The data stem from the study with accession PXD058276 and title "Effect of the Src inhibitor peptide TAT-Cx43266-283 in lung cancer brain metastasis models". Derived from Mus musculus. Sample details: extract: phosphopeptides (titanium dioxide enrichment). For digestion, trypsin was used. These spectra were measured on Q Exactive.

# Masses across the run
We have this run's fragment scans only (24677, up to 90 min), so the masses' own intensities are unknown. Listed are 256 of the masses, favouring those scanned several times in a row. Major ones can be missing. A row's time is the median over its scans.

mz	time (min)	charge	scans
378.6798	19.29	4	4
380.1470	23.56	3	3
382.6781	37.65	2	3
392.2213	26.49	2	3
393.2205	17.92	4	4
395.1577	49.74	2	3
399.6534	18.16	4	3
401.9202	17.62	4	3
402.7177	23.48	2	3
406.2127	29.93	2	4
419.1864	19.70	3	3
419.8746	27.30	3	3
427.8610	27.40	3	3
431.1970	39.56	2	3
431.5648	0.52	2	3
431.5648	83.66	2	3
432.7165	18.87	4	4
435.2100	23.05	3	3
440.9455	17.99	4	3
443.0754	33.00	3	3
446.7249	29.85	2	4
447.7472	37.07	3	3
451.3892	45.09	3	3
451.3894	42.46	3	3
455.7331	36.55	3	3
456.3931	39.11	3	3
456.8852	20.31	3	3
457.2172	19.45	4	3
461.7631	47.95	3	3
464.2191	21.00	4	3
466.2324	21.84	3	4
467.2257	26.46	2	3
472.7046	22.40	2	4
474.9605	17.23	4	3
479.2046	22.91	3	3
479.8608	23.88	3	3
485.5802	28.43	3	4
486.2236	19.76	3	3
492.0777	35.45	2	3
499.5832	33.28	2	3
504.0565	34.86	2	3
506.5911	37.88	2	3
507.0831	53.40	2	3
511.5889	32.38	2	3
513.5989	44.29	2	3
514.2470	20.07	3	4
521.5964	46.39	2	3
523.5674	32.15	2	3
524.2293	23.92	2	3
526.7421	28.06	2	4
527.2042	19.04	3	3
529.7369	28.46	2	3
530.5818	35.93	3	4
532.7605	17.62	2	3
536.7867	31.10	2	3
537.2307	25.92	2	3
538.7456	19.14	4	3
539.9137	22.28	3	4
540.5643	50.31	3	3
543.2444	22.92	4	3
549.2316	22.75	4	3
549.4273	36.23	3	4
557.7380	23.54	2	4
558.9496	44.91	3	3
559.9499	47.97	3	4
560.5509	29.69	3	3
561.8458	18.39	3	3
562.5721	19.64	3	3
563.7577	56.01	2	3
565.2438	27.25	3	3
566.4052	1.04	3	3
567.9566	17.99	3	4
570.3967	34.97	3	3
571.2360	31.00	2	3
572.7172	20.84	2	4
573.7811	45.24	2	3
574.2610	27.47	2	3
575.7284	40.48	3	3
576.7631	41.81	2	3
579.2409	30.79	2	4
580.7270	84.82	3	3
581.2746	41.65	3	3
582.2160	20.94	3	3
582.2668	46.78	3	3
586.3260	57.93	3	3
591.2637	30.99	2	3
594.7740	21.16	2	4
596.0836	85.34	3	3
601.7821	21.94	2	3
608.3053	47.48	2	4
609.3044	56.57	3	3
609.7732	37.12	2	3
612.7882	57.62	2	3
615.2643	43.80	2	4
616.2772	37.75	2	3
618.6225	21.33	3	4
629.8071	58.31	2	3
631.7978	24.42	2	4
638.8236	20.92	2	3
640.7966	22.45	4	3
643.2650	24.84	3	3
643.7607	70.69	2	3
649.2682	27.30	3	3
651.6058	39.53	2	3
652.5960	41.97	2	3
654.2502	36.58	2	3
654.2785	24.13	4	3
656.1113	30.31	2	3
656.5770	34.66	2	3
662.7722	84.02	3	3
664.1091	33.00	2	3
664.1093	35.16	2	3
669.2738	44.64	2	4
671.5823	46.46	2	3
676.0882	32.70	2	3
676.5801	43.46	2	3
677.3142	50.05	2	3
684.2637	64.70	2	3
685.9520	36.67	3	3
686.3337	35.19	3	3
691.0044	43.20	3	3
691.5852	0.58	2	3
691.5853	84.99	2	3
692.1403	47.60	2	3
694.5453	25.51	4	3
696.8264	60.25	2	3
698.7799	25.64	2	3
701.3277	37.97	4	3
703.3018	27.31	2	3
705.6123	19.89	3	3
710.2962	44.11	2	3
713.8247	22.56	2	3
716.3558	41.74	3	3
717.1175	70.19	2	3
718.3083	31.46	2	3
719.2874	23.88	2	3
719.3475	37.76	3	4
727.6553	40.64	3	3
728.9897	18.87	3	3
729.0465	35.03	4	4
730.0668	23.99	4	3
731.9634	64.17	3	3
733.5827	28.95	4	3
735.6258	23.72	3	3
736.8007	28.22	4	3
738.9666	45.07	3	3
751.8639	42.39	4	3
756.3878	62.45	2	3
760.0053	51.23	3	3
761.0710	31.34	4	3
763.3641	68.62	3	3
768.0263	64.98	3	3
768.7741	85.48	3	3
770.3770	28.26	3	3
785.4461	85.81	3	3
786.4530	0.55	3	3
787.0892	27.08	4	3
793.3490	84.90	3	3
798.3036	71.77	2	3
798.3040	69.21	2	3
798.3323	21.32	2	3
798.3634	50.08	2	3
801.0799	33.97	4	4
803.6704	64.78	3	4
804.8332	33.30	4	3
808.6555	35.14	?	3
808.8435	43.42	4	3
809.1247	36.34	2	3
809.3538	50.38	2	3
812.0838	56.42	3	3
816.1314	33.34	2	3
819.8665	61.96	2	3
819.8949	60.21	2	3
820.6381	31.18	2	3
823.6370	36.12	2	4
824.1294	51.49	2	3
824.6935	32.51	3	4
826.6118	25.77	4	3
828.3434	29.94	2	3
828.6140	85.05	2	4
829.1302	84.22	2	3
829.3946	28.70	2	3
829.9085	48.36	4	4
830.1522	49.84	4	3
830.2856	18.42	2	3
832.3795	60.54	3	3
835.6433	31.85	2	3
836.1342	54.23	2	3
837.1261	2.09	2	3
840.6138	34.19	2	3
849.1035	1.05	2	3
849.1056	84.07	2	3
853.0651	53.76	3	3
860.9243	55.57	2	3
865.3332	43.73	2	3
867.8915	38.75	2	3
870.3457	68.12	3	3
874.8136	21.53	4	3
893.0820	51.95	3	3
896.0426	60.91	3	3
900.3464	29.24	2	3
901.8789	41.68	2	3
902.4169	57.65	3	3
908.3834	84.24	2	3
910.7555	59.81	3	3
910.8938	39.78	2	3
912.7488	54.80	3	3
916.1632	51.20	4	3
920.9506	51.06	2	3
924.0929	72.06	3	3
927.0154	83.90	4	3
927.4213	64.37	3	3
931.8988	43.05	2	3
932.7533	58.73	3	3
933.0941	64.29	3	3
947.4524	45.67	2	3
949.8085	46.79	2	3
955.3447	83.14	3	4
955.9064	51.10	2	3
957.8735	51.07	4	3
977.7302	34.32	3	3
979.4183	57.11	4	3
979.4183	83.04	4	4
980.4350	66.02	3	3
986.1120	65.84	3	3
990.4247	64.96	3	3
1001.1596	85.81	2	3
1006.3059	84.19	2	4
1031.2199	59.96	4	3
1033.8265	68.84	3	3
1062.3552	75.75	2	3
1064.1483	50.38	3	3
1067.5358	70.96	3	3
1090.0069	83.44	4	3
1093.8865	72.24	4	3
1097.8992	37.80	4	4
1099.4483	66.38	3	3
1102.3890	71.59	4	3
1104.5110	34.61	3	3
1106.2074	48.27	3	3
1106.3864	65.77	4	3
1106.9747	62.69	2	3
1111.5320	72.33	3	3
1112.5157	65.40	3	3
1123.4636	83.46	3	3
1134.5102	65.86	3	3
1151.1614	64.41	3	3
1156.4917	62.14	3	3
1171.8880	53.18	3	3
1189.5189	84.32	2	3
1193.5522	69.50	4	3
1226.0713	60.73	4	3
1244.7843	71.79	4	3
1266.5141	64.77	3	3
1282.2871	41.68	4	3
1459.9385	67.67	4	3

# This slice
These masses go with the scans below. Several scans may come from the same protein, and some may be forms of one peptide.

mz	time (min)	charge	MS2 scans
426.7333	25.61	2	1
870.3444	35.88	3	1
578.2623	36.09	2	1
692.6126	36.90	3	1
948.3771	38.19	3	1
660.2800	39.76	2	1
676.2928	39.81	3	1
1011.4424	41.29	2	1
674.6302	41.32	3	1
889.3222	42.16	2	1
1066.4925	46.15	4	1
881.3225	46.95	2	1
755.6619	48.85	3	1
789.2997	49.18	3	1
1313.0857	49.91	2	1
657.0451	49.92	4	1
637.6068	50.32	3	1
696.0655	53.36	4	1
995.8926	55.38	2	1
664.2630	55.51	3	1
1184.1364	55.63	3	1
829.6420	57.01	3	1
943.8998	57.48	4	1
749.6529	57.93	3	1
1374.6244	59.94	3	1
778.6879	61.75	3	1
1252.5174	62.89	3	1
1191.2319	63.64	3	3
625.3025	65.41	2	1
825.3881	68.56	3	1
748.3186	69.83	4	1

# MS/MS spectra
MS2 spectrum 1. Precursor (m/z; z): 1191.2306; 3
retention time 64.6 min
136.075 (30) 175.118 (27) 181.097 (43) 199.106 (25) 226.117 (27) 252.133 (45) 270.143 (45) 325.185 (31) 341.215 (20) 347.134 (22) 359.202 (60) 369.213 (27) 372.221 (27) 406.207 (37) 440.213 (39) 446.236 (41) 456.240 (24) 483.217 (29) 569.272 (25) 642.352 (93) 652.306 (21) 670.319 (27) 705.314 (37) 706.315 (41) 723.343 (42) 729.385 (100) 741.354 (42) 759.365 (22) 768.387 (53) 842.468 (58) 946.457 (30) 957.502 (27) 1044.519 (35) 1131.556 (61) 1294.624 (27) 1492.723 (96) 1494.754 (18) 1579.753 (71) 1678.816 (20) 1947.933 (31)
Peak assignments: y1 +R (175.118), y3 +PS (359.202), y4 +S (446.236), y6 +PV (642.352), y7 +S (729.385), y8 +I (842.468), y9 +D (957.502), y10 +S (1044.519), y11 +S (1131.556), y12 +Y (1294.624), y14 +PT (1492.723), y15 +S (1579.753), y16 +V (1678.816), y19 +PTA (1947.933), b8-H3PO4 (759.365), int(PT-H2O) (181.097), int(PT) (199.106), int(QP) (226.117), int(TAP-H2O) (252.133), int(TAP) (270.143), int(PVQ) (325.185), int(TAPV) (369.213), int(PVQD) (440.213), int(PTAVS) (456.240), imm Y (136.075)
Rank 1: SS(ph)PGLYTAPVQDSLQPTAVSPTYSSDISPVSPSR
Chance of being right: 55%
Also possible: S(ph)SPGLYTAPVQDSLQPTAVSPTYSSDISPVSPSR [15%]; SSPGLYT(ph)APVQDSLQPTAVSPTYSSDISPVSPSR [15%]; something else [15%]
Too few site-determining ions to place the modification firmly.
From: Synaptopodin (Synpo, Q8CC35)

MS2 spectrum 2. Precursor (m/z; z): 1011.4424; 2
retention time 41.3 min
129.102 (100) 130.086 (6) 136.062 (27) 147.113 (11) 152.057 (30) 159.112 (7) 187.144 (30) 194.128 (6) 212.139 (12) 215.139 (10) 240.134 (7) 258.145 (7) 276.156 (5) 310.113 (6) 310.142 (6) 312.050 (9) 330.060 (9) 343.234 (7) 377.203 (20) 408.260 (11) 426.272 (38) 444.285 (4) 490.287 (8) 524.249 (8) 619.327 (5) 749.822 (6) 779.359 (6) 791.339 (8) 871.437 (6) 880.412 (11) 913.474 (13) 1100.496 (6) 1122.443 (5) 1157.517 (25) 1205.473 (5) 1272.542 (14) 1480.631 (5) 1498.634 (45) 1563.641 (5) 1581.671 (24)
Peak assignments: y1 +K (147.113), y2 +E (276.156), y3 +T (377.203), y4 +I (490.287), y5 +E (619.327), y6 +C(cam) (779.359), y7 +T (880.412), y9 +GY (1100.496), y10 +G (1157.517), y11 +D (1272.542), y13 +PE (1498.634), y13++ (749.822), b2 +TI (215.139), b3 +K (343.234), b4 +T(ph) (524.249), y1-H2O (129.102), y1-NH3 (130.086), y2-H2O (258.145), y13-H2O (1480.631), y14-H3PO4 (1581.671), y14-H3PO4++ (791.339), b4-H3PO4 (426.272), a2 (187.144), int(KT(ph)) (310.113)
Rank 1: TIKT(ph)PEDGGYTC(cam)EITEK
Chance of being right: 99%
Also possible: nothing close
From: Microtubule-associated protein 1B (Map1b, P14873)

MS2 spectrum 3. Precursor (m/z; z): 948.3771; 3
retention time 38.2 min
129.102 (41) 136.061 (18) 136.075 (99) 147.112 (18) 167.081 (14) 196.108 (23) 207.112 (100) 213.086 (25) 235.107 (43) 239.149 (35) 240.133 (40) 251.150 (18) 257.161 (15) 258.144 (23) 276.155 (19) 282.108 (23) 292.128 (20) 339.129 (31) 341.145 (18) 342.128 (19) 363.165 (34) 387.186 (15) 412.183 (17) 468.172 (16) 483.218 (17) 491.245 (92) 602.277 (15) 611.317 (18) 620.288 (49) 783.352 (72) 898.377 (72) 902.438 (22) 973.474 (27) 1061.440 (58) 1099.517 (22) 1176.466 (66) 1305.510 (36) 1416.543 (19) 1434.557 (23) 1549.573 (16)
Peak assignments: y1 +K (147.112), y2 +E (276.155), y4 +SQ (491.245), y5 +E (620.288), y6 +Y (783.352), y7 +D (898.377), y8 +Y (1061.440), y9 +D (1176.466), y10 +E (1305.510), y11 +E (1434.557), y12 +D (1549.573), b2 +AY (235.107), b3 +Q (363.165), b8 (902.438), b9 +A (973.474), y1-H2O (129.102), y2-H2O (258.144), y3-NH3 (387.186), y5-H2O (602.277), y11-H2O (1416.543), b11-H3PO4 (1099.517), a2 (207.112), int(PD) (213.086), int(QK) (257.161), int(YQ) (292.128), int(PEN) (341.145), int(PDE) (342.128), int(PENA) (412.183), int(PENAA) (483.218), imm Y (136.075)
Rank 1: AYQKPENAAGS(ph)PDEEDYDYESQEK
Chance of being right: 99%
Also possible: nothing close
From: Microtubule-associated protein 1B (Map1b, P14873)

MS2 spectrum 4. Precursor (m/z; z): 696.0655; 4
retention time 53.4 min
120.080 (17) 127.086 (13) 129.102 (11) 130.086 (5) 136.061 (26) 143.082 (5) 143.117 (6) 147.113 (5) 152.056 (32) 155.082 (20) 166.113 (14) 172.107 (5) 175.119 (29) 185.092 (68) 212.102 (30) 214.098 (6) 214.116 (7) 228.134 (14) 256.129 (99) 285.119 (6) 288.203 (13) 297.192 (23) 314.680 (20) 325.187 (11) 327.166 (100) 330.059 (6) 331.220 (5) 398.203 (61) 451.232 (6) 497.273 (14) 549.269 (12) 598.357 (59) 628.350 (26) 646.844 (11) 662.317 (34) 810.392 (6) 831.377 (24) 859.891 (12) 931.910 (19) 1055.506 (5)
Peak assignments: y1 +R (175.119), y2 +R (331.220), y2++ (166.113), y5 +APE (628.350), y5++ (314.680), y10++ (549.269), y12++ +PE (662.317), b2 +(ac)-AA (185.092), b3 +A (256.129), b4 +A (327.166), b5 +A (398.203), b6 +V (497.273), y16-H3PO4++ (831.377), y17-H3PO4++ (859.891), y19-H3PO4++ (931.910), a3 (228.134), int(GP-CO) (127.086), int(AA) (143.082), int(GP) (155.082), int(GPG) (212.102), int(AVGP) (325.187)
Rank 1: (ac)-AAAAAVGPGLGSGPGDS(ph)PEGPEADAPERR
Chance of being right: 90%
Also possible: nothing close
From: Vacuolar protein sorting-associated protein 51 homolog (Vps51, Q3UVL4)

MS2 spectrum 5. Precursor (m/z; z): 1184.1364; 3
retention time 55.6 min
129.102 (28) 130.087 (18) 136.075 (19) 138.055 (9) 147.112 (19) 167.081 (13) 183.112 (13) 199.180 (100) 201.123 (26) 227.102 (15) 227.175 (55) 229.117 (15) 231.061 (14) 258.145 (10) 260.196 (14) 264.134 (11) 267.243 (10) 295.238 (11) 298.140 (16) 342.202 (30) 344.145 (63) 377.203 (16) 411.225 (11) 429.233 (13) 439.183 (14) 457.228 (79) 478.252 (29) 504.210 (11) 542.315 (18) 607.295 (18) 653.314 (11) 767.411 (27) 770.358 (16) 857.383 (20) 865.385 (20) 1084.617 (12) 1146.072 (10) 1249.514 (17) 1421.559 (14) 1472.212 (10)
Peak assignments: y1 +K (147.112), y3 +TE (377.203), y4 +T (478.252), y5 +E (607.295), y6 +Y (770.358), y7 +S (857.383), b2 +LL (227.175), b3 +D (342.202), b4 +D (457.228), y1-H2O (129.102), y1-NH3 (130.087), y2-H2O (258.145), y10-H3PO4 (1249.514), y12-H3PO4 (1421.559), a2 (199.180), a4 (429.233), int(IS-H2O) (183.112), int(IS) (201.123), int(LD) (229.117), int(DD) (231.061), int(LDD) (344.145), imm Y (136.075)
Rank 1: LLDDISNGYDDTEDGGHTLGDC(cam)S(ph)YSYETTEK
Chance of being right: 85%
Also possible: something else [15%]
From: Microtubule-associated protein 1B (Map1b, P14873)

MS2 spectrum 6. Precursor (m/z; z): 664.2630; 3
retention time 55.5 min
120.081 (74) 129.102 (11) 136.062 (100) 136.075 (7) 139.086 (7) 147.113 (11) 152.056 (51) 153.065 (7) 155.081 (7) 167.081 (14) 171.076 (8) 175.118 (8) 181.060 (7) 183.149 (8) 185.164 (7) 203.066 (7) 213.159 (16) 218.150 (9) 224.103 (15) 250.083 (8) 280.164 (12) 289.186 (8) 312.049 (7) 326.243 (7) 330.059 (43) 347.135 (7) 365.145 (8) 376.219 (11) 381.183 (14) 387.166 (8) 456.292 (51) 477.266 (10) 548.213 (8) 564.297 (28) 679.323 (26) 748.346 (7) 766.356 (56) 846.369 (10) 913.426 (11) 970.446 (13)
Peak assignments: y1 +K (147.113), y2 +A (218.150), y3 +A (289.186), y4 +S (376.219), y5 +T (477.266), y6 +S (564.297), y7 +D (679.323), y8 +S (766.356), y9 +F (913.426), y10 +G (970.446), y1-H2O (129.102), y8-H2O (748.346), imm F (120.081), imm Y (136.075)
Rank 1: ESS(ph)PLYS(ph)PGFSDSTSAAK
Chance of being right: 65%
Also possible: ES(ph)SPLYS(ph)PGFSDSTSAAK [15%]; ES(ph)S(ph)PLYSPGFSDSTSAAK [10%]
Too few site-determining ions to place the modification firmly.
From: Microtubule-associated protein 1B (Map1b, P14873)

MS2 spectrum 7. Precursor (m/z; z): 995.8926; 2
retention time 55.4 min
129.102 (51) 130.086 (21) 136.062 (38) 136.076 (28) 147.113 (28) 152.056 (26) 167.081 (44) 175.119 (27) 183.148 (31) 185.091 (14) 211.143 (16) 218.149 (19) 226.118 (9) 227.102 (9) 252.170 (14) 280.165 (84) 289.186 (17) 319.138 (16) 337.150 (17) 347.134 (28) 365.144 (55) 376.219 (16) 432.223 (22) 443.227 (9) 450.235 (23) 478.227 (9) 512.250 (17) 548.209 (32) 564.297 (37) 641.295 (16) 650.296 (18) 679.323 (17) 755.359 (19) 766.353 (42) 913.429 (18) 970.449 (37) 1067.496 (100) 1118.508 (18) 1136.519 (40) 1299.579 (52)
Peak assignments: y1 +K (147.113), y2 +A (218.149), y3 +A (289.186), y4 +S (376.219), y6 +ST (564.297), y7 +D (679.323), y8 +S (766.353), y9 +F (913.429), y10 +G (970.449), y11 +P (1067.496), y1-H2O (129.102), y1-NH3 (130.086), y12-H3PO4 (1136.519), y13-H3PO4 (1299.579), y13-H3PO4++ (650.296), y15-H3PO4++ (755.359), int(PL-CO) (183.148), int(PL) (211.143), imm Y (136.076)
Rank 1: ESS(ph)PLYS(ph)PGFSDSTSAAK
Chance of being right: 75%
Also possible: ES(ph)SPLYS(ph)PGFSDSTSAAK [20%]
Too few site-determining ions to place the modification firmly.
From: Microtubule-associated protein 1B (Map1b, P14873)

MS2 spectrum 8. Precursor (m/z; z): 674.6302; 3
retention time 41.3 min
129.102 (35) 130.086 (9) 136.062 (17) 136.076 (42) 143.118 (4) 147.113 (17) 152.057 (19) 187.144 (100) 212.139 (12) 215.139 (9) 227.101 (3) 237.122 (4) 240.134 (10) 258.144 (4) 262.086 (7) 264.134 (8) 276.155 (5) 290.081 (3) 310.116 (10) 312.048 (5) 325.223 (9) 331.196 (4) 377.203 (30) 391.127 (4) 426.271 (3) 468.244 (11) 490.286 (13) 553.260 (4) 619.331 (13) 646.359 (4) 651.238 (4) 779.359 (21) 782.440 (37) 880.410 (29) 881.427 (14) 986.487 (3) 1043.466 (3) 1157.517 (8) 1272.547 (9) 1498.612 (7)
The same neutral mass as scan 2, at another charge and at about the same time. Recurring here: that scan's y2, y3, y4, y5, y6, y7, y10 and y11.
Peak assignments: y1 +K (147.113), y2 +E (276.155), y3 +T (377.203), y4 +I (490.286), y5 +E (619.331), y6 +C(cam) (779.359), y7 +T (880.410), y8 +Y (1043.466), y10 +GG (1157.517), y11 +D (1272.547), b2 +TI (215.139), y1-H2O (129.102), y1-NH3 (130.086), y2-H2O (258.144), b3-H2O (325.223), b4-H3PO4 (426.271), b9-H3PO4 (881.427), a2 (187.144), int(PE) (227.101), int(TC(cam)) (262.086), int(C(cam)E) (290.081), int(KT(ph)) (310.116), int(TC(cam)E) (391.127), imm Y (136.076)
Rank 1: TIKT(ph)PEDGGYTC(cam)EITEK
Chance of being right: 90%
Also possible: T(ph)IKTPEDGGYTC(cam)EITEK [10%]
Too few site-determining ions to place the modification firmly.
From: Microtubule-associated protein 1B (Map1b, P14873)

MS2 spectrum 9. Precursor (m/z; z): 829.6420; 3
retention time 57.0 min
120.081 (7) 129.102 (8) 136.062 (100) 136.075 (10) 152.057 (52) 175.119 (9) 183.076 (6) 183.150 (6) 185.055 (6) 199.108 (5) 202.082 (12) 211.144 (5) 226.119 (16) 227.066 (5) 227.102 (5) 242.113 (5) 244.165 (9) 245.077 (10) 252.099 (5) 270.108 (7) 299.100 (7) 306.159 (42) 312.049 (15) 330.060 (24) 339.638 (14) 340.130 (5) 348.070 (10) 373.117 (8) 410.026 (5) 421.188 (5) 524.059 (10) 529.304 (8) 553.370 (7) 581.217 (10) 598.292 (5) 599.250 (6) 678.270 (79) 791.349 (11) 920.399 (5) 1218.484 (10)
Peak assignments: y1 +R (175.119), y2 +M (306.159), y3 +D (421.188), y4 +C(cam) (581.217), y5 +P (678.270), y5++ (339.638), y6 +L (791.349), y7 +E (920.399), b2 +SN (202.082), y11-H3PO4 (1218.484), b2-NH3 (185.055), int(PC(cam)D) (373.117), imm Y (136.075)
Rank 1: SNSSYLGSDEMGS(ph)GDELPC(cam)DMR
Chance of being right: 55%
Also possible: SNSS(ph)YLGSDEMGSGDELPC(cam)DMR [15%]; SNS(ph)SYLGSDEMGSGDELPC(cam)DMR [15%]; something else [15%]
Too few site-determining ions to place the modification firmly.
From: Phosphatidylinositol 3,4,5-trisphosphate-dependent Rac exchanger 1 protein (Prex1, Q69ZK0), if the peptide is right

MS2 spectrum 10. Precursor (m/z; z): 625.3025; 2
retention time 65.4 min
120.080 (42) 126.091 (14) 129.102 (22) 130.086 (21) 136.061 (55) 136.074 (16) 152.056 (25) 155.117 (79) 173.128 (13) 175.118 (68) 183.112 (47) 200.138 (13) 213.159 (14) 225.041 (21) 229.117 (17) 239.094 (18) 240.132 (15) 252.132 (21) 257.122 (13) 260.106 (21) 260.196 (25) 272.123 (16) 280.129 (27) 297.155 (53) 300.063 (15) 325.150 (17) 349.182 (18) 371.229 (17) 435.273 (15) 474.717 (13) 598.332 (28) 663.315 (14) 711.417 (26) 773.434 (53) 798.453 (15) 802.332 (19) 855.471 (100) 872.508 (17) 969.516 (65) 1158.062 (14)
Peak assignments: y1 +R (175.118), y3 +IF (435.273), y4 +Y (598.332), y5 +L (711.417), y6 +S (798.453), y7 +G (855.471), y8 +N (969.516), b2-H3PO4 (183.112), b3-H3PO4 (297.155), imm F (120.080), imm Y (136.074)
Rank 1: S(ph)INGSLYIFR
Chance of being right: 99%
Also possible: nothing close
From: Phosphatidylinositol 3,4,5-trisphosphate-dependent Rac exchanger 1 protein (Prex1, Q69ZK0)

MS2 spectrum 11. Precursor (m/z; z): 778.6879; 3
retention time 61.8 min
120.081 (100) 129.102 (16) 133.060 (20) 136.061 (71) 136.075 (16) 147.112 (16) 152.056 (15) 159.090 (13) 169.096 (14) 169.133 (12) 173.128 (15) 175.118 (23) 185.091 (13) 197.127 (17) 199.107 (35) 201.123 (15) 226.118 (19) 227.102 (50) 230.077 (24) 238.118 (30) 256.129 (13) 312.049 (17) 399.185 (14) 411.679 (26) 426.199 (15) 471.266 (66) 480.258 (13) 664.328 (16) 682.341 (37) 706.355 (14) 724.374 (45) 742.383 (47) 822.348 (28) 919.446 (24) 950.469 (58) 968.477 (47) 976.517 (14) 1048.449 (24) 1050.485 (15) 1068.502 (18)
Peak assignments: y1 +R (175.118), y5 (471.266), y8 +PSS(ph) (822.348), y8++ (411.679), y10 +PE (1048.449), b2 +SP (185.091), b4 +VD (399.185), b7 +SPV (682.341), b11 (1068.502), y8-H3PO4 (724.374), y10-H3PO4 (950.469), b7-H2O (664.328), b10-H2O (919.446), b11-H2O (1050.485), int(PA) (169.096), int(PV-CO) (169.133), int(PV) (197.127), int(PE-CO) (199.107), int(PGA) (226.118), int(PE) (227.102), int(PAS-H2O) (238.118), int(PAS) (256.129), imm F (120.081)
Rank 1: SPVDSPVPASMFAPEPSS(ph)PGAAR
Chance of being right: 75%
Also possible: SPVDSPVPASMFAPEPS(ph)SPGAAR [15%]
Too few site-determining ions to place the modification firmly.
From: GTP-binding protein 1 (Gtpbp1, O08582)

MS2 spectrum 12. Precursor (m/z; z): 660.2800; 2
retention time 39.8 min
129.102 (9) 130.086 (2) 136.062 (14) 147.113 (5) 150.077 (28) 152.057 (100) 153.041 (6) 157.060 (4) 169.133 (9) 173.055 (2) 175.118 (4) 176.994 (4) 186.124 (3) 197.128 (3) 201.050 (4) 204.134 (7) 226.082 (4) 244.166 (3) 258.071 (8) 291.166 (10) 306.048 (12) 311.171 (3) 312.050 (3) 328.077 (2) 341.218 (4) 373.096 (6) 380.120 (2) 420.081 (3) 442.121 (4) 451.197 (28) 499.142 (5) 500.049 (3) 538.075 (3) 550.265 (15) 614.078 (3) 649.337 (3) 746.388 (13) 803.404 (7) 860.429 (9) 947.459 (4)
Peak assignments: y1 +R (175.118), y6 (746.388), b6++ (380.120)
Rank 1: KPS(ph)T(ph)QGSLWR
Chance of being right: 15%
Also possible: KPS(ph)TQGS(ph)LWR [10%]; something else [75%]
Too few site-determining ions to place the modification firmly.
From: Uncharacterized protein (A630091E08Rik, Q8BHE7), if the peptide is right

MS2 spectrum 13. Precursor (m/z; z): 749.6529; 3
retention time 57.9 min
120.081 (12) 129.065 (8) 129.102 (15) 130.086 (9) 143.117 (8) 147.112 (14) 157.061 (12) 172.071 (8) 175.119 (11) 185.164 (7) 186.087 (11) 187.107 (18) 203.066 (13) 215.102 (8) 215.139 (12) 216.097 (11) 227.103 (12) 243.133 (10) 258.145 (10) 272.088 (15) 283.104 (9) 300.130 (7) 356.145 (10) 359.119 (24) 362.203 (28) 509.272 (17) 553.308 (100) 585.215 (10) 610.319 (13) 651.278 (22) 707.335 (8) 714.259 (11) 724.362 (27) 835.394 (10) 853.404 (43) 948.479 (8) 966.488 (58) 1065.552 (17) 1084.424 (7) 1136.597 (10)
Peak assignments: y1 +K (147.112), y3 +SQ (362.203), y4 +F (509.272), y5 +T (610.319), y6 +N (724.362), y7 +E (853.404), y8 +L (966.488), y9 +V (1065.552), y10 +A (1136.597), b2 +SD (203.066), y1-H2O (129.102), y1-NH3 (130.086), y2-NH3 (258.145), y6-NH3 (707.335), y7-H2O (835.394), y8-H2O (948.479), b3-H2O (272.088), b4-H3PO4 (359.119), b6-H3PO4 (585.215), b7-H3PO4 (714.259), b11-H3PO4 (1084.424), int(NG) (172.071), int(GQ) (186.087), int(LE-CO) (215.139), int(NT) (216.097), int(PE) (227.103), int(LE) (243.133), int(NGQ) (300.130), int(PEE) (356.145), imm F (120.081)
Rank 1: SDSS(ph)PEENGQAVLENTFSQK
Chance of being right: 55%
Also possible: SDS(ph)SPEENGQAVLENTFSQK [45%]
Too few site-determining ions to place the modification firmly.
From: Golgb1 protein (Golgb1, B2RWW2)

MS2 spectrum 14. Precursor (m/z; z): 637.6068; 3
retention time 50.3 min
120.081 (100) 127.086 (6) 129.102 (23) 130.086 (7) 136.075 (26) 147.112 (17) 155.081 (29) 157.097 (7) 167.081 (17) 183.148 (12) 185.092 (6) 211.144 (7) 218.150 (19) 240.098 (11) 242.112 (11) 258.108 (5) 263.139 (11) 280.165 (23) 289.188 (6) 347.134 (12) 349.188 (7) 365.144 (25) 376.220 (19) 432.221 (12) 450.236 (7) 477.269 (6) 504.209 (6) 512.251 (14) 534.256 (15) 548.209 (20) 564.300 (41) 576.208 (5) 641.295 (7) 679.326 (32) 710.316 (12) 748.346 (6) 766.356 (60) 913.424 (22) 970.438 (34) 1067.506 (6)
Peak assignments: y1 +K (147.112), y2 +A (218.150), y3 +A (289.188), y4 +S (376.220), y5 +T (477.269), y6 +S (564.300), y7 +D (679.326), y8 +S (766.356), y9 +F (913.424), y10 +G (970.438), y11 +P (1067.506), y11++ (534.256), y1-H2O (129.102), y1-NH3 (130.086), y8-H2O (748.346), b5-H2O (576.208), int(PG-CO) (127.086), int(PG) (155.081), int(SP-CO) (157.097), int(SP-H2O) (167.081), int(PL-CO) (183.148), int(SP) (185.092), int(PL) (211.144), int(SPG) (242.112), int(PGFSD) (504.209), imm F (120.081), imm Y (136.075)
Rank 1: ESS(ph)PLYSPGFSDSTSAAK
Chance of being right: 75%
Also possible: ES(ph)SPLYSPGFSDSTSAAK [20%]
Too few site-determining ions to place the modification firmly.
From: Microtubule-associated protein 1B (Map1b, P14873)

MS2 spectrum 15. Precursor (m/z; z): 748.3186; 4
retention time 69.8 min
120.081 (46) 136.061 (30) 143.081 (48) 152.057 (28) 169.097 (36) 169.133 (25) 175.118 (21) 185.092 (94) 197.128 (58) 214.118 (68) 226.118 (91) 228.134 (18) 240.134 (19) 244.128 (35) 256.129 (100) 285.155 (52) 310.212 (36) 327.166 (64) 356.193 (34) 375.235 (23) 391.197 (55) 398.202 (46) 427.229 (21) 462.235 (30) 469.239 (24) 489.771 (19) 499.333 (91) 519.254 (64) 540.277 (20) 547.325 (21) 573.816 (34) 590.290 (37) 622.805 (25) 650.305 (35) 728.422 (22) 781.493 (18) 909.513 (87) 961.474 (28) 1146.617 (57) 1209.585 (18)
Peak assignments: y4 (499.333), y8 (961.474), y10 +TF (1209.585), b2 +(ac)-AA (185.092), b3 +A (256.129), b4 +A (327.166), b5 +A (398.202), b6 +A (469.239), b7 +A (540.277), a3 (228.134), int(AAA) (214.118), int(AAAA) (285.155), imm F (120.081)
Rank 1: (ac)-AAAAAAAAAAGDSDS(ph)WDADTFSMEDPVRK
Chance of being right: 50%
Also possible: (ac)-AAAAAAAAAAGDS(ph)DSWDADTFSMEDPVRK [40%]
Too few site-determining ions to place the modification firmly.
From: Eukaryotic translation initiation factor 3 subunit J-B (Eif3j2, Q66JS6) (or a close relative)

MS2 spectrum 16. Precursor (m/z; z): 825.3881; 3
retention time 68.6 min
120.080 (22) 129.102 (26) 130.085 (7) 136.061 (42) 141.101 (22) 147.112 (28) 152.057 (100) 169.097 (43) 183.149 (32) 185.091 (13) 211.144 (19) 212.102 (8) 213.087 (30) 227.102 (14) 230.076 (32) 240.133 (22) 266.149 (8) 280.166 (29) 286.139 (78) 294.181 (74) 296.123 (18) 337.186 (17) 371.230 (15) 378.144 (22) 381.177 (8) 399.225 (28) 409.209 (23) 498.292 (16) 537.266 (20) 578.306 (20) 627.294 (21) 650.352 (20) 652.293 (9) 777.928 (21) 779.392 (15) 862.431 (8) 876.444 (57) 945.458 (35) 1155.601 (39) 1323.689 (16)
Peak assignments: y1 +K (147.112), y2 +F (294.181), y3 +D (409.209), y4 +Q (537.266), y5 +L (650.352), y6 +E (779.392), y7 +P (876.444), y10++ +PLS(ph) (627.294), b3 +GDL (286.139), b4 +L (399.225), b5 +V (498.292), y1-H2O (129.102), y1-NH3 (130.085), y8-H3PO4 (945.458), y10-H3PO4 (1155.601), y10-H3PO4++ (578.306), y12-H3PO4 (1323.689), a4 (371.230), int(PA-CO) (141.101), int(PA) (169.097), int(PL-CO) (183.149), int(PD-CO) (185.091), int(PL) (211.144), int(NP) (212.102), int(PD) (213.087), int(PE) (227.102), int(ND) (230.076), int(PAP) (266.149), int(PLS(ph)) (378.144), int(PDPA) (381.177), imm F (120.080)
Rank 1: GDLLVNDNPDPAPLS(ph)PELQDFK
Chance of being right: 99%
Also possible: nothing close
From: Zinc finger transcription factor Trps1 (Trps1, Q925H1)

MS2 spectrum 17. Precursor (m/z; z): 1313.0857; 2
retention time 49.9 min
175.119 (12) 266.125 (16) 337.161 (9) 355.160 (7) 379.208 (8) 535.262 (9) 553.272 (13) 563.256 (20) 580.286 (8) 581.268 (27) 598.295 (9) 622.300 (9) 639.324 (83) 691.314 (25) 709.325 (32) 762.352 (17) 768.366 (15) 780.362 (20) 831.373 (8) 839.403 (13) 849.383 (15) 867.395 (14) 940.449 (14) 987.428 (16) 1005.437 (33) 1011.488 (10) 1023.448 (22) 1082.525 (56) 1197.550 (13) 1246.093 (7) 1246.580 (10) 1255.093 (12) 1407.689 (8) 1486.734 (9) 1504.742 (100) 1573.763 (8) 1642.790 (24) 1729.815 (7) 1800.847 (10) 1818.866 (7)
Peak assignments: y1 +R (175.119), y3 +GF (379.208), y5 +PY (639.324), y6 +E (768.366), y7 +A (839.403), y8 +T (940.449), y9 +A (1011.488), y10 +A (1082.525), y11 +D (1197.550), y13 +PI (1407.689), y14 +P (1504.742), b6 (581.268), b7 +Q (709.325), b8 +A (780.362), b9 +S (867.395), y5-NH3 (622.300), y14-H2O (1486.734), y15-H3PO4 (1573.763), y18-H3PO4 (1818.866), b4-H2O (355.160), b6-H2O (563.256), b7-H2O (691.314), b8-H2O (762.352), b9-H2O (849.383), b11-H3PO4 (1023.448), a6 (553.272), int(HQ) (266.125), int(AHQ) (337.161)
Rank 1: ETAAAHQASSS(ph)PPIDAATAEPYGFR
Chance of being right: 95%
Also possible: nothing close
From: Microtubule-associated protein 1B (Map1b, P14873)

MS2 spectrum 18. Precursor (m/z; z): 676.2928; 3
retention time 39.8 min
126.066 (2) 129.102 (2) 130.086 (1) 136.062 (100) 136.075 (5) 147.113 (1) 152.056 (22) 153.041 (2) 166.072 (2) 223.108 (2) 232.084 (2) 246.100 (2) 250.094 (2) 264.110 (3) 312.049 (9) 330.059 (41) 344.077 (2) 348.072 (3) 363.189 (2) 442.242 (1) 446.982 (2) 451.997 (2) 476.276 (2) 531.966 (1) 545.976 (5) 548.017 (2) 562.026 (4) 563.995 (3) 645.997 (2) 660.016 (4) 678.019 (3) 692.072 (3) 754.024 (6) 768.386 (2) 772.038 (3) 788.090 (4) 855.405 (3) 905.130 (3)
Peak assignments: y1 +K (147.113), y3 +SE (363.189), y4 +I (476.276), y6 +YE (768.386), y7 +S (855.405), y1-H2O (129.102), y1-NH3 (130.086), b4-H3PO4 (442.242), imm Y (136.075)
Rank 1: TTRT(ph)PEEGGYSYEISEK
Chance of being right: 55%
Also possible: T(ph)TRTPEEGGYSYEISEK [15%]; TT(ph)RTPEEGGYSYEISEK [10%]; TTRTPEEGGY(ph)SYEISEK [5%]; something else [15%]
Too few site-determining ions to place the modification firmly.
From: Microtubule-associated protein 1B (Map1b, P14873)

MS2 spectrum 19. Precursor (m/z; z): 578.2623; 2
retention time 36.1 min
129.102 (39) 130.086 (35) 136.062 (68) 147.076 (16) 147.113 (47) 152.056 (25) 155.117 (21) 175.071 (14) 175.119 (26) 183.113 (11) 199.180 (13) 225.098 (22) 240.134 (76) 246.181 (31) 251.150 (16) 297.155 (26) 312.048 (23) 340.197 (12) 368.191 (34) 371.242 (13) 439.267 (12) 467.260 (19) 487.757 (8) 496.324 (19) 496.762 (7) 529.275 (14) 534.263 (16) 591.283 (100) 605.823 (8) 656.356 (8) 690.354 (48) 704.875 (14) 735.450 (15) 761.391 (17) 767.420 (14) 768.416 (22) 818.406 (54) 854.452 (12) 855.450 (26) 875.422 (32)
Peak assignments: y1 +R (175.119), y6 (534.263), y7 +G (591.283), y8 +V (690.354), y9 +A (761.391), y10 +G (818.406), y11 +G (875.422), b2-H3PO4 (183.113), b3-H3PO4 (240.134), b4-H3PO4 (297.155), b5-H3PO4 (368.191), b6-H3PO4 (467.260), precursor-H3PO4++ (529.275)
Rank 1: S(ph)LGGAVGSASGGR
Chance of being right: 99%
Also possible: nothing close
From: E3 ubiquitin-protein ligase ZNRF2 (Znrf2, Q71FD5)

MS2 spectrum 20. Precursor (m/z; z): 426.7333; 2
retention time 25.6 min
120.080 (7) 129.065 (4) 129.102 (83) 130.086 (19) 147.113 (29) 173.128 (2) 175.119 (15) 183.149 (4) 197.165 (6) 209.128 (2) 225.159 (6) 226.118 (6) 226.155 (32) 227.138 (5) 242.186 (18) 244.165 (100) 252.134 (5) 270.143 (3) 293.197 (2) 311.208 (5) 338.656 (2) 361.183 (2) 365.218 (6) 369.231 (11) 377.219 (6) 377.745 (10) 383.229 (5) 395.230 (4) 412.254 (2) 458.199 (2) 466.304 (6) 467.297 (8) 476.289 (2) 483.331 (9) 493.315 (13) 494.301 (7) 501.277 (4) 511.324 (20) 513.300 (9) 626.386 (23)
Peak assignments: y1 +K (147.113), y2 +P (244.165), b2 +KL (242.186), y1-H2O (129.102), y1-NH3 (130.086), y2-H2O (226.155), y2-NH3 (227.138), y5-H3PO4 (513.300), y6-H3PO4 (626.386), b2-NH3 (225.159), b3-H3PO4 (311.208), b4-H3PO4 (412.254), b5-H3PO4 (511.324), precursor-H3PO4++ (377.745)
Rank 1: KLS(ph)TVPK
Chance of being right: 85%
Also possible: KLST(ph)VPK [10%]
Too few site-determining ions to place the modification firmly.
From: Phosphatidylinositol 3,4,5-trisphosphate-dependent Rac exchanger 1 protein (Prex1, Q69ZK0)

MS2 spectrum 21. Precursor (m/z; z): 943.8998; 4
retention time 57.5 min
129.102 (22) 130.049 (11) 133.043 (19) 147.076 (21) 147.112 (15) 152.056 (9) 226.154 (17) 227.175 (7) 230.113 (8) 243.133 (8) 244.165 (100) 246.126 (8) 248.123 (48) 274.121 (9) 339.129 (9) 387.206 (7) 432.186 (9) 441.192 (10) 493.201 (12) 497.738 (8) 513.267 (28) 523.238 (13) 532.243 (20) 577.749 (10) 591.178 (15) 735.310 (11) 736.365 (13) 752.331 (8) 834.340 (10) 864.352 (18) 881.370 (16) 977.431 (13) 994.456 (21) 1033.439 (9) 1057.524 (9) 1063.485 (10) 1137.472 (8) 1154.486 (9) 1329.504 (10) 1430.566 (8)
Peak assignments: y1 +K (147.112), y2 +P (244.165), y5 +PGD (513.267), y8 +PGS(ph) (834.340), b7 (752.331), b8 +E (881.370), b8++ (441.192), b9 +L (994.456), b9++ (497.738), b10 +C(cam) (1154.486), b10++ (577.749), y1-H2O (129.102), y2-H2O (226.154), y8-H3PO4 (736.365), b7-NH3 (735.310), b8-NH3 (864.352), b8-H2O++ (432.186), b9-NH3 (977.431), b10-NH3 (1137.472), int(LL) (227.175), int(SAA) (230.113), int(EL) (243.133), int(LC(cam)-CO) (246.126), int(LC(cam)) (274.121), int(LC(cam)L) (387.206), int(PGS(ph)PGD) (591.178), imm C(cam) (133.043)
Rank 1: QQEHSAAELC(cam)LLETPSDITC(cam)HMEEEPGS(ph)PGDPK
Chance of being right: 90%
Also possible: nothing close
From: Chromatin assembly factor 1 subunit A (Chaf1a, Q9QWF0)

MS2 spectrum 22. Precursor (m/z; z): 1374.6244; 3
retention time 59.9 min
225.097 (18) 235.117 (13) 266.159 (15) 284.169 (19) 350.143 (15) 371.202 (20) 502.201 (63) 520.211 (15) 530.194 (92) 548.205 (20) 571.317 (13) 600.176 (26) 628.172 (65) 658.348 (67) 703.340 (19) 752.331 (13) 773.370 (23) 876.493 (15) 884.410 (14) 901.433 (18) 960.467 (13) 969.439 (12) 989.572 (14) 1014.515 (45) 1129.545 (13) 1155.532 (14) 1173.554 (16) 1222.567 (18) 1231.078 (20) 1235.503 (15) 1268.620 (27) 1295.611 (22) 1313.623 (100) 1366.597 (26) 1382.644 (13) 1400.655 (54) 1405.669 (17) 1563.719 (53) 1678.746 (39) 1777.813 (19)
Peak assignments: y2 +HK (284.169), y3 +S (371.202), y5 +SL (571.317), y6 +S (658.348), y7 +D (773.370), y8 +Q (901.433), y9 +I (1014.515), y10 +D (1129.545), y12 +PS (1313.623), y13 +S (1400.655), y14 +Y (1563.719), y15 +D (1678.746), y16 +V (1777.813), b5 (628.172), b13 (1366.597), b14++ +H (752.331), y2-H2O (266.159), y8-NH3 (884.410), y12-H2O (1295.611), y13-H2O (1382.644), b5-H3PO4 (530.194), b10-H3PO4 (969.439), b12-H3PO4 (1155.532), b12-H2O (1235.503), b13-H3PO4 (1268.620), b14-H3PO4 (1405.669), b14-H3PO4++ (703.340), b19-H3PO4++ (960.467), b23-H3PO4++ (1173.554), b24-H3PO4++ (1231.078), a5 (600.176), int(SH) (225.097), int(HP) (235.117), int(PDH) (350.143)
Rank 1: (pyro)-QS(ph)PDHPTLGASVLHITENGPTEVDYSPSDIQDSSLSHK
Chance of being right: 90%
Also possible: nothing close
From: Microtubule-associated protein 1B (Map1b, P14873)

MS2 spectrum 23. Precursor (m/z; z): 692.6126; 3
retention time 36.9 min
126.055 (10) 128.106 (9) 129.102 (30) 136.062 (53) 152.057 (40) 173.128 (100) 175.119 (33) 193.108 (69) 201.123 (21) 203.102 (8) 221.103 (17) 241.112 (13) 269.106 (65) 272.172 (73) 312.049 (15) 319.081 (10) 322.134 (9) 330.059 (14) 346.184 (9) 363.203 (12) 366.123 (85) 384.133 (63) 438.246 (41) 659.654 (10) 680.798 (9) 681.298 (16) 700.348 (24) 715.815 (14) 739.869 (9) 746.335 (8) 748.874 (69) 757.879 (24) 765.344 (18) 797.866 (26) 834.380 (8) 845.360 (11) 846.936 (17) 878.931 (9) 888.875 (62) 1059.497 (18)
Peak assignments: y1 +R (175.119), y2 +P (272.172), b2 +HM (269.106), b3 +D (384.133), b7 (746.335), y4-H3PO4 (438.246), y14-H3PO4++ (797.866), b3-H2O (366.123), a2 (241.112), int(PPPA) (363.203)
Rank 1: HMDPPPAPMQDRS(ph)PS(ph)PR
Chance of being right: 90%
Also possible: nothing close
From: Microtubule-associated protein 1B (Map1b, P14873)

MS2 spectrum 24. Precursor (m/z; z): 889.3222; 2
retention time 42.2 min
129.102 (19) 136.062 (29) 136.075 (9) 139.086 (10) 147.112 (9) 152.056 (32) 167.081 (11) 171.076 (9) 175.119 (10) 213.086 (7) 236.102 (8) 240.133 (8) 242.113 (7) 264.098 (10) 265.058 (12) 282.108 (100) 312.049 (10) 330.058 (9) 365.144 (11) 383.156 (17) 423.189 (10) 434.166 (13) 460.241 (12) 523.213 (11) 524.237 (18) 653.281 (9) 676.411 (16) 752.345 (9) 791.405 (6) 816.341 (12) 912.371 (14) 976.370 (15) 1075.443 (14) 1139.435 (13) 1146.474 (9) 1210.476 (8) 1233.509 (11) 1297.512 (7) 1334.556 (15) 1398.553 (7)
Peak assignments: y1 +K (147.112), y3 +M(ox)E (423.189), y4 +T (524.237), y5 +E (653.281), y6 +Y (816.341), y7 +C(cam) (976.370), y8 +Y (1139.435), y9 +A (1210.476), y10 +S (1297.512), y11 +T (1398.553), b2 +S(ph)P (265.058), y1-H2O (129.102), y4-CH4SO (460.241), y6-CH4SO (752.345), y7-CH4SO (912.371), y8-CH4SO (1075.443), y9-CH4SO (1146.474), y10-CH4SO (1233.509), y11-CH4SO (1334.556), b2-H3PO4 (167.081), b3-H3PO4 (282.108), b4-H3PO4 (383.156), int(PD) (213.086), imm Y (136.075)
Rank 1: S(ph)PDTSAYC(cam)YETM(ox)EK
Chance of being right: 99%
Also possible: nothing close
From: Microtubule-associated protein 1B (Map1b, P14873)

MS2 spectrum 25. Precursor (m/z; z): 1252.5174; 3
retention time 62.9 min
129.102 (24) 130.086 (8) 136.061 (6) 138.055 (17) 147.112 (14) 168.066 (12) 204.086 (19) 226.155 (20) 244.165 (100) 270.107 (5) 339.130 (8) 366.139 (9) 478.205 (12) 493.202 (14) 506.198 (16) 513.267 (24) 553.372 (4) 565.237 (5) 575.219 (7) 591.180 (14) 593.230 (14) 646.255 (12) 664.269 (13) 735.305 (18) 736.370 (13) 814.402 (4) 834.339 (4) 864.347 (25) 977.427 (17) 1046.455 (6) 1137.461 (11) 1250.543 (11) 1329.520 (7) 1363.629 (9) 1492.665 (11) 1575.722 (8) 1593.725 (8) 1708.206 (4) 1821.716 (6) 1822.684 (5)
Relative to scan 21, this peptide measures about 17.04 Da lighter. Recurring here: scan 21's y1, y2, y5 and y8. Moved by the same mass: that scan's b7 to 735.305, b8 to 864.347, b9 to 977.427, b10 to 1137.461.
Peak assignments: y1 +K (147.112), y2 +P (244.165), y5 +PGD (513.267), y8 +PGS(ph) (834.339), b4 (506.198), b5 +S (593.230), b6 +A (664.269), b7 +A (735.305), b8 +E (864.347), b9 +L (977.427), b10 +C(cam) (1137.461), b11 +L (1250.543), b12 +L (1363.629), b13 +E (1492.665), b14 +T (1593.725), y1-H2O (129.102), y1-NH3 (130.086), y2-H2O (226.155), b5-H2O (575.219), b6-H2O (646.255), a4 (478.205), a5 (565.237), int(PGD) (270.107), int(PGS(ph)PGD) (591.180)
Rank 1: (pyro)-QQEHSAAELC(cam)LLETPSDITC(cam)HMEEEPGS(ph)PGDPK
Chance of being right: 90%
Also possible: nothing close
From: Chromatin assembly factor 1 subunit A (Chaf1a, Q9QWF0)

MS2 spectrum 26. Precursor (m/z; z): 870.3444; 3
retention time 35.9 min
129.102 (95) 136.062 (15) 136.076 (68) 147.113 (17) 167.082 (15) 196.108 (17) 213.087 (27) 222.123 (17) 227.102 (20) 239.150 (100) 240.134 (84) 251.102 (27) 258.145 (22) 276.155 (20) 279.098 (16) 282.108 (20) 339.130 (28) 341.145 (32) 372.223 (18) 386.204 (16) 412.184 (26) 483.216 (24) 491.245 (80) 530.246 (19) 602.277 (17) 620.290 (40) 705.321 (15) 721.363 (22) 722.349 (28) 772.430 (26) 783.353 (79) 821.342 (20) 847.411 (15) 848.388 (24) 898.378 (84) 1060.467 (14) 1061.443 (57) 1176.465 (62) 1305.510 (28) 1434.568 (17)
Relative to scan 3, this peptide measures about 234.10 Da lighter. The peaks in common include scan 3's y2, y4, y5, y6, y7, y8, y9 and y10.
Peak assignments: y1 +K (147.113), y2 +E (276.155), y4 +SQ (491.245), y5 +E (620.290), y6 +Y (783.353), y7 +D (898.378), y8 +Y (1061.443), y9 +D (1176.465), y10 +E (1305.510), y1-H2O (129.102), y2-H2O (258.145), y3-H2O (386.204), y5-H2O (602.277), b2-H2O (239.150), b2-NH3 (240.134), b7-H2O (721.363), b7-NH3 (722.349), int(PD) (213.087), int(PE) (227.102), int(DY-CO) (251.102), int(DY) (279.098), int(PEN) (341.145), int(PENA) (412.184), imm Y (136.076)
Rank 1: QKPENAAGS(ph)PDEEDYDYESQEK
Chance of being right: 99%
Also possible: nothing close
From: Microtubule-associated protein 1B (Map1b, P14873)

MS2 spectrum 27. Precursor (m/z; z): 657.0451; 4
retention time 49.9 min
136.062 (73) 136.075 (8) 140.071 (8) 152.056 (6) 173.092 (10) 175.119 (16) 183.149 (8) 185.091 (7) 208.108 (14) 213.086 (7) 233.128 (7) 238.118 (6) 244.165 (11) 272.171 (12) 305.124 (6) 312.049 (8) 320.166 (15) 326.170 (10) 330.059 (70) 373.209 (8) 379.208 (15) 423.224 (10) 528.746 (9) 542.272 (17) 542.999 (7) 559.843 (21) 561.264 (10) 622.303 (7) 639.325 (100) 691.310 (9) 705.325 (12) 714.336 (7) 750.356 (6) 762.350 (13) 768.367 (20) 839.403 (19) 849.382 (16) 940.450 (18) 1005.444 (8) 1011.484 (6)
Same neutral mass as scan 17, at another charge and at about the same time. The peaks in common include scan 17's y1, y3, y5, y6, y7, y8 and y9.
Peak assignments: y1 +R (175.119), y3 +GF (379.208), y4 +Y (542.272), y5 +P (639.325), y5++ (320.166), y6 +E (768.367), y7 +A (839.403), y8 +T (940.450), y9 +A (1011.484), y5-NH3 (622.303), y6-H2O (750.356), b2-H2O (213.086), b7-H2O (691.310), b8-H2O (762.350), b9-H2O (849.382), int(TA) (173.092), int(PID) (326.170), int(PPID) (423.224), imm Y (136.075)
Rank 1: ETAAAHQASSS(ph)PPIDAATAEPYGFR
Chance of being right: 55%
Also possible: ET(ph)AAAHQASSSPPIDAATAEPYGFR [15%]; ETAAAHQASS(ph)SPPIDAATAEPYGFR [10%]; ETAAAHQAS(ph)SSPPIDAATAEPYGFR [5%]
Too few site-determining ions to place the modification firmly.
From: Microtubule-associated protein 1B (Map1b, P14873)

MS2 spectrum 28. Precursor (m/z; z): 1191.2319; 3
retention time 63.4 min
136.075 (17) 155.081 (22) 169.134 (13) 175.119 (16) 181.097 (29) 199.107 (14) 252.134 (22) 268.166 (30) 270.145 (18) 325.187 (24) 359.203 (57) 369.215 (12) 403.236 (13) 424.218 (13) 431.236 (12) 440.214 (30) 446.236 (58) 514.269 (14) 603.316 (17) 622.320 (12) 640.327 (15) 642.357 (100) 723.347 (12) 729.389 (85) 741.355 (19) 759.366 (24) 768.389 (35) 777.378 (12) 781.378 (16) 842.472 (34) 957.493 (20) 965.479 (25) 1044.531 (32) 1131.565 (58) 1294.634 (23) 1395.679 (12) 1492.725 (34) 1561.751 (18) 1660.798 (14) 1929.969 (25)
Peak assignments: y1 +R (175.119), y3 +PS (359.203), y4 +S (446.236), y6 +PV (642.357), y7 +S (729.389), y8 +I (842.472), y9 +D (957.493), y10 +S (1044.531), y11 +S (1131.565), y12 +Y (1294.634), y13 +T (1395.679), y14 +P (1492.725), b8 (777.378), y15-H3PO4 (1561.751), y15-H3PO4++ (781.378), y19-H3PO4 (1929.969), y19-H3PO4++ (965.479), b5-H2O (424.218), b8-H2O (759.366), int(PG) (155.081), int(PT-H2O) (181.097), int(PT) (199.107), int(TAP-H2O) (252.134), int(PGL) (268.166), int(TAP) (270.145), int(PVQ) (325.187), int(TAPV) (369.215), int(PVQD) (440.214), int(PGLYTA) (603.316), int(PVQDSL) (640.327), imm Y (136.075)
Rank 1: SSPGLYTAPVQDSLQPTAVS(ph)PTYSSDISPVSPSR
Chance of being right: 90%
Also possible: nothing close
From: Synaptopodin (Synpo, Q8CC35)

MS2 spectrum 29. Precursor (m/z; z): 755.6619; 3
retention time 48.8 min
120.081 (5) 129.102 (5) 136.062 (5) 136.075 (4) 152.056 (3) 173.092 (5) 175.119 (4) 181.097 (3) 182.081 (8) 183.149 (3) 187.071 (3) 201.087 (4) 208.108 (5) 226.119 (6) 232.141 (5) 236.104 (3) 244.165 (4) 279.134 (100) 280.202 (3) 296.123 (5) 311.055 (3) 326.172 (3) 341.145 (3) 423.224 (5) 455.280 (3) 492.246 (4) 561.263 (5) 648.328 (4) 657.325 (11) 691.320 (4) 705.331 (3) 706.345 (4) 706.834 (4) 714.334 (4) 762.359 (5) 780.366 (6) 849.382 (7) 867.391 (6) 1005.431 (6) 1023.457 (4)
Peak assignments: y1 +Y (182.081), y2 +P (279.134), b8 (780.366), b9 +S (867.391), b7-H2O (691.320), b8-H2O (762.359), b9-H2O (849.382), b11-H3PO4 (1023.457), int(TA) (173.092), int(DA) (187.071), int(AE) (201.087), int(PID) (326.172), int(PPID) (423.224), imm Y (136.075)
Rank 1: ETAAAHQASSS(ph)PPIDAATAEPY
Chance of being right: 45%
Also possible: ETAAAHQASS(ph)SPPIDAATAEPY [10%]; something else [45%]
Too few site-determining ions to place the modification firmly.
From: Microtubule-associated protein 1B (Map1b, P14873), if the peptide is right

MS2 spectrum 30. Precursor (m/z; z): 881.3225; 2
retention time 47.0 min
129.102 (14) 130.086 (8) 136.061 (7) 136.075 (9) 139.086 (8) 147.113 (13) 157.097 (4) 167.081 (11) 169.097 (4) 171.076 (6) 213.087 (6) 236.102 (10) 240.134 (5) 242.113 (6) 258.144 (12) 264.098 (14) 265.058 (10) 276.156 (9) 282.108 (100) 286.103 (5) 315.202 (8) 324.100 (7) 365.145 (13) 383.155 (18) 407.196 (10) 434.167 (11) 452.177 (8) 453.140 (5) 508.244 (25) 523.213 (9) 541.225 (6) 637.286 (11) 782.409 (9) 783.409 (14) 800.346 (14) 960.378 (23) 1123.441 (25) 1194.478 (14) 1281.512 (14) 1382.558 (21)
Against scan 24, this peptide measures about 16.00 Da lighter. Recurring here: that scan's b2 and y1. Shifted by that mass: scan 24's y3 to 407.196, y4 to 508.244, y5 to 637.286, y6 to 800.346, y7 to 960.378.
Peak assignments: y1 +K (147.113), y2 +E (276.156), y3 +M (407.196), y4 +T (508.244), y5 +E (637.286), y6 +Y (800.346), y7 +C(cam) (960.378), y8 +Y (1123.441), y9 +A (1194.478), y10 +S (1281.512), y11 +T (1382.558), b2 +S(ph)P (265.058), y1-H2O (129.102), y1-NH3 (130.086), y2-H2O (258.144), b2-H3PO4 (167.081), b3-H3PO4 (282.108), b4-H3PO4 (383.155), b6-H3PO4 (541.225), int(PD) (213.087), int(YC(cam)) (324.100), imm Y (136.075)
Rank 1: S(ph)PDTSAYC(cam)YETMEK
Chance of being right: 99%
Also possible: nothing close
From: Microtubule-associated protein 1B (Map1b, P14873)

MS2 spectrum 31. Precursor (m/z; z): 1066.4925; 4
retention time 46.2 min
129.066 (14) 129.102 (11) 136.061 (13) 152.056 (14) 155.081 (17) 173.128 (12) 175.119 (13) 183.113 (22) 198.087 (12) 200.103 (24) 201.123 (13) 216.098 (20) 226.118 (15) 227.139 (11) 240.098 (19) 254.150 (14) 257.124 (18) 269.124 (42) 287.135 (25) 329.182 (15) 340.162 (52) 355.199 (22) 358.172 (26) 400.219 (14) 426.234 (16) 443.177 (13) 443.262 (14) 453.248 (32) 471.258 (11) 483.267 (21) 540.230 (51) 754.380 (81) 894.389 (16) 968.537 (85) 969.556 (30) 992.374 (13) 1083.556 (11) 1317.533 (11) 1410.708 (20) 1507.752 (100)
Peak assignments: y4 (483.267), y8 (968.537), y9 +D (1083.556), y12 +PTE (1410.708), y13 +P (1507.752), y13++ (754.380), b2 +LS (201.123), b4 +AG (329.182), b5 +A (400.219), b6 +A (471.258), b17++ (894.389), y1-H2O (129.102), b2-H2O (183.113), b3-H2O (254.150), b6-H2O (453.248), a2 (173.128), a6 (443.262), int(AG) (129.066), int(SAG-H2O) (198.087), int(QA) (200.103), int(SAG) (216.098), int(QP) (226.118), int(QQ) (257.124), int(SAGA) (287.135), int(PSEE) (443.177), int(PPTED) (540.230)
Rank 1: LSAGAAPSEES(ph)PERPVEPTEEQQQQPPTEDPQFLHQAK
Chance of being right: 75%
Also possible: LSAGAAPS(ph)EESPERPVEPTEEQQQQPPTEDPQFLHQAK [10%]; something else [15%]
Too few site-determining ions to place the modification firmly.
From: Synapse-associated protein 1 (Syap1, Q9D5V6)

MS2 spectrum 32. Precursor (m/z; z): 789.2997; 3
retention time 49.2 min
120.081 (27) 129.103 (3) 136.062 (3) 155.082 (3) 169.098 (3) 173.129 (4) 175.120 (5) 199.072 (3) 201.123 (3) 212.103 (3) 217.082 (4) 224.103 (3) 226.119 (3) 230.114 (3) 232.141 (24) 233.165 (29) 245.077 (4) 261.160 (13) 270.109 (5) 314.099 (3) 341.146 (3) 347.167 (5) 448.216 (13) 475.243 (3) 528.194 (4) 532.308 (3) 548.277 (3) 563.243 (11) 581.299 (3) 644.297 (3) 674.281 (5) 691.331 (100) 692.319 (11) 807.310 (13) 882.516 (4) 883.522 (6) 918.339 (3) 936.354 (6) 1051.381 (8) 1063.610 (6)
Peak assignments: y1 +R (175.120), y2 +G (232.141), y3 +D (347.167), y4 +T (448.216), y5 +D (563.243), y7 +DE (807.310), y8 +E (936.354), y9 +D (1051.381), b2 +FL (261.160), b5 +ESA (548.277), y8-H2O (918.339), a2 (233.165), int(ES-H2O) (199.072), int(SAA-H2O) (212.103), int(ES) (217.082), int(SAA) (230.114), int(DE) (245.077), imm F (120.081)
Rank 1: FLESAAADVS(ph)DEDEDEDTDGR
Chance of being right: 90%
Also possible: FLES(ph)AAADVSDEDEDEDTDGR [5%]
Too few site-determining ions to place the modification firmly.
From: Striatin (Strn, O55106)

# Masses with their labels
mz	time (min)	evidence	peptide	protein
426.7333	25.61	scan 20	KLS(ph)TVPK (site uncertain)	Prex1
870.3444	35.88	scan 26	QKPENAAGS(ph)PDEEDYDYESQEK	Map1b
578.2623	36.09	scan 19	S(ph)LGGAVGSASGGR	Znrf2
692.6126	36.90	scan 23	HMDPPPAPMQDRS(ph)PS(ph)PR	Map1b
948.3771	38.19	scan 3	AYQKPENAAGS(ph)PDEEDYDYESQEK	Map1b
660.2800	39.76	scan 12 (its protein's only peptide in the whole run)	KPS(ph)T(ph)QGSLWR (only a guess)	Uncharacterized protein (Q8BHE7), if the peptide is right (rests on one peptide)
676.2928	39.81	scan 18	TTRT(ph)PEEGGYSYEISEK (site uncertain)	Map1b
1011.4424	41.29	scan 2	TIKT(ph)PEDGGYTC(cam)EITEK	Map1b
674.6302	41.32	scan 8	TIKT(ph)PEDGGYTC(cam)EITEK (site uncertain)	Map1b
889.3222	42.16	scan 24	S(ph)PDTSAYC(cam)YETM(ox)EK	Map1b
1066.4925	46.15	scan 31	LSAGAAPSEES(ph)PERPVEPTEEQQQQPPTEDPQFLHQAK (site uncertain)	Syap1
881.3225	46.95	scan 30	S(ph)PDTSAYC(cam)YETMEK	Map1b
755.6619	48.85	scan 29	ETAAAHQASSS(ph)PPIDAATAEPY (only a guess)	Map1b, if the peptide is right
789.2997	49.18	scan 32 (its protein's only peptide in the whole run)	FLESAAADVS(ph)DEDEDEDTDGR (site uncertain)	Strn (rests on one peptide)
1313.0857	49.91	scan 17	ETAAAHQASSS(ph)PPIDAATAEPYGFR	Map1b
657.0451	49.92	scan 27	ETAAAHQASSS(ph)PPIDAATAEPYGFR (site uncertain)	Map1b
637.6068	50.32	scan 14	ESS(ph)PLYSPGFSDSTSAAK (site uncertain)	Map1b
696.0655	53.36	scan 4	(ac)-AAAAAVGPGLGSGPGDS(ph)PEGPEADAPERR	Vps51
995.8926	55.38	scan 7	ESS(ph)PLYS(ph)PGFSDSTSAAK (site uncertain)	Map1b
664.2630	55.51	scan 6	ESS(ph)PLYS(ph)PGFSDSTSAAK (site uncertain)	Map1b
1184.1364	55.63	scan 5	LLDDISNGYDDTEDGGHTLGDC(cam)S(ph)YSYETTEK	Map1b
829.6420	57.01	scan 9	SNSSYLGSDEMGS(ph)GDELPC(cam)DMR (uncertain)	Prex1, if the peptide is right
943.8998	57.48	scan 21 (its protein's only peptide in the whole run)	QQEHSAAELC(cam)LLETPSDITC(cam)HMEEEPGS(ph)PGDPK	Chaf1a (rests on one peptide)
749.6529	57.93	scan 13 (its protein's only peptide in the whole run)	SDSS(ph)PEENGQAVLENTFSQK (site uncertain)	Golgb1 (rests on one peptide)
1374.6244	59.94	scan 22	(pyro)-QS(ph)PDHPTLGASVLHITENGPTEVDYSPSDIQDSSLSHK	Map1b
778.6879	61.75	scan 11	SPVDSPVPASMFAPEPSS(ph)PGAAR (site uncertain)	Gtpbp1
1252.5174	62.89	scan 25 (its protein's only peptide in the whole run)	(pyro)-QQEHSAAELC(cam)LLETPSDITC(cam)HMEEEPGS(ph)PGDPK	Chaf1a (rests on one peptide)
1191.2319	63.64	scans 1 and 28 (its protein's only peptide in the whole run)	SSPGLYTAPVQDSLQPTAVS(ph)PTYSSDISPVSPSR	Synpo (rests on one peptide)
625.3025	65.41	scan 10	S(ph)INGSLYIFR	Prex1
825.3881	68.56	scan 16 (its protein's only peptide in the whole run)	GDLLVNDNPDPAPLS(ph)PELQDFK	Trps1 (rests on one peptide)
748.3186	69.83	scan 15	(ac)-AAAAAAAAAAGDSDS(ph)WDADTFSMEDPVRK (site uncertain)	Eif3j2 (or a close relative)

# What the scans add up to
- Scans 2, 3, 5, 6, 7, 8, 14, 17, 18, 22, 23, 24, 26, 27 and 30: 10 peptides of Microtubule-associated protein 1B (Map1b, P14873). These scans cover residues 1661-1698, 1787-1829, 1867-1890, 1925-1958, 1979-2009, 2030-2043 and 2193-2209 of its 2464 residues. Scan 29 may belong here too.
- Scans 10 and 20: 2 peptides of Phosphatidylinositol 3,4,5-trisphosphate-dependent Rac exchanger 1 protein (Prex1, Q69ZK0). These scans cover residues 314-323 and 429-435 of its 1650 residues. Scan 9 may belong here too.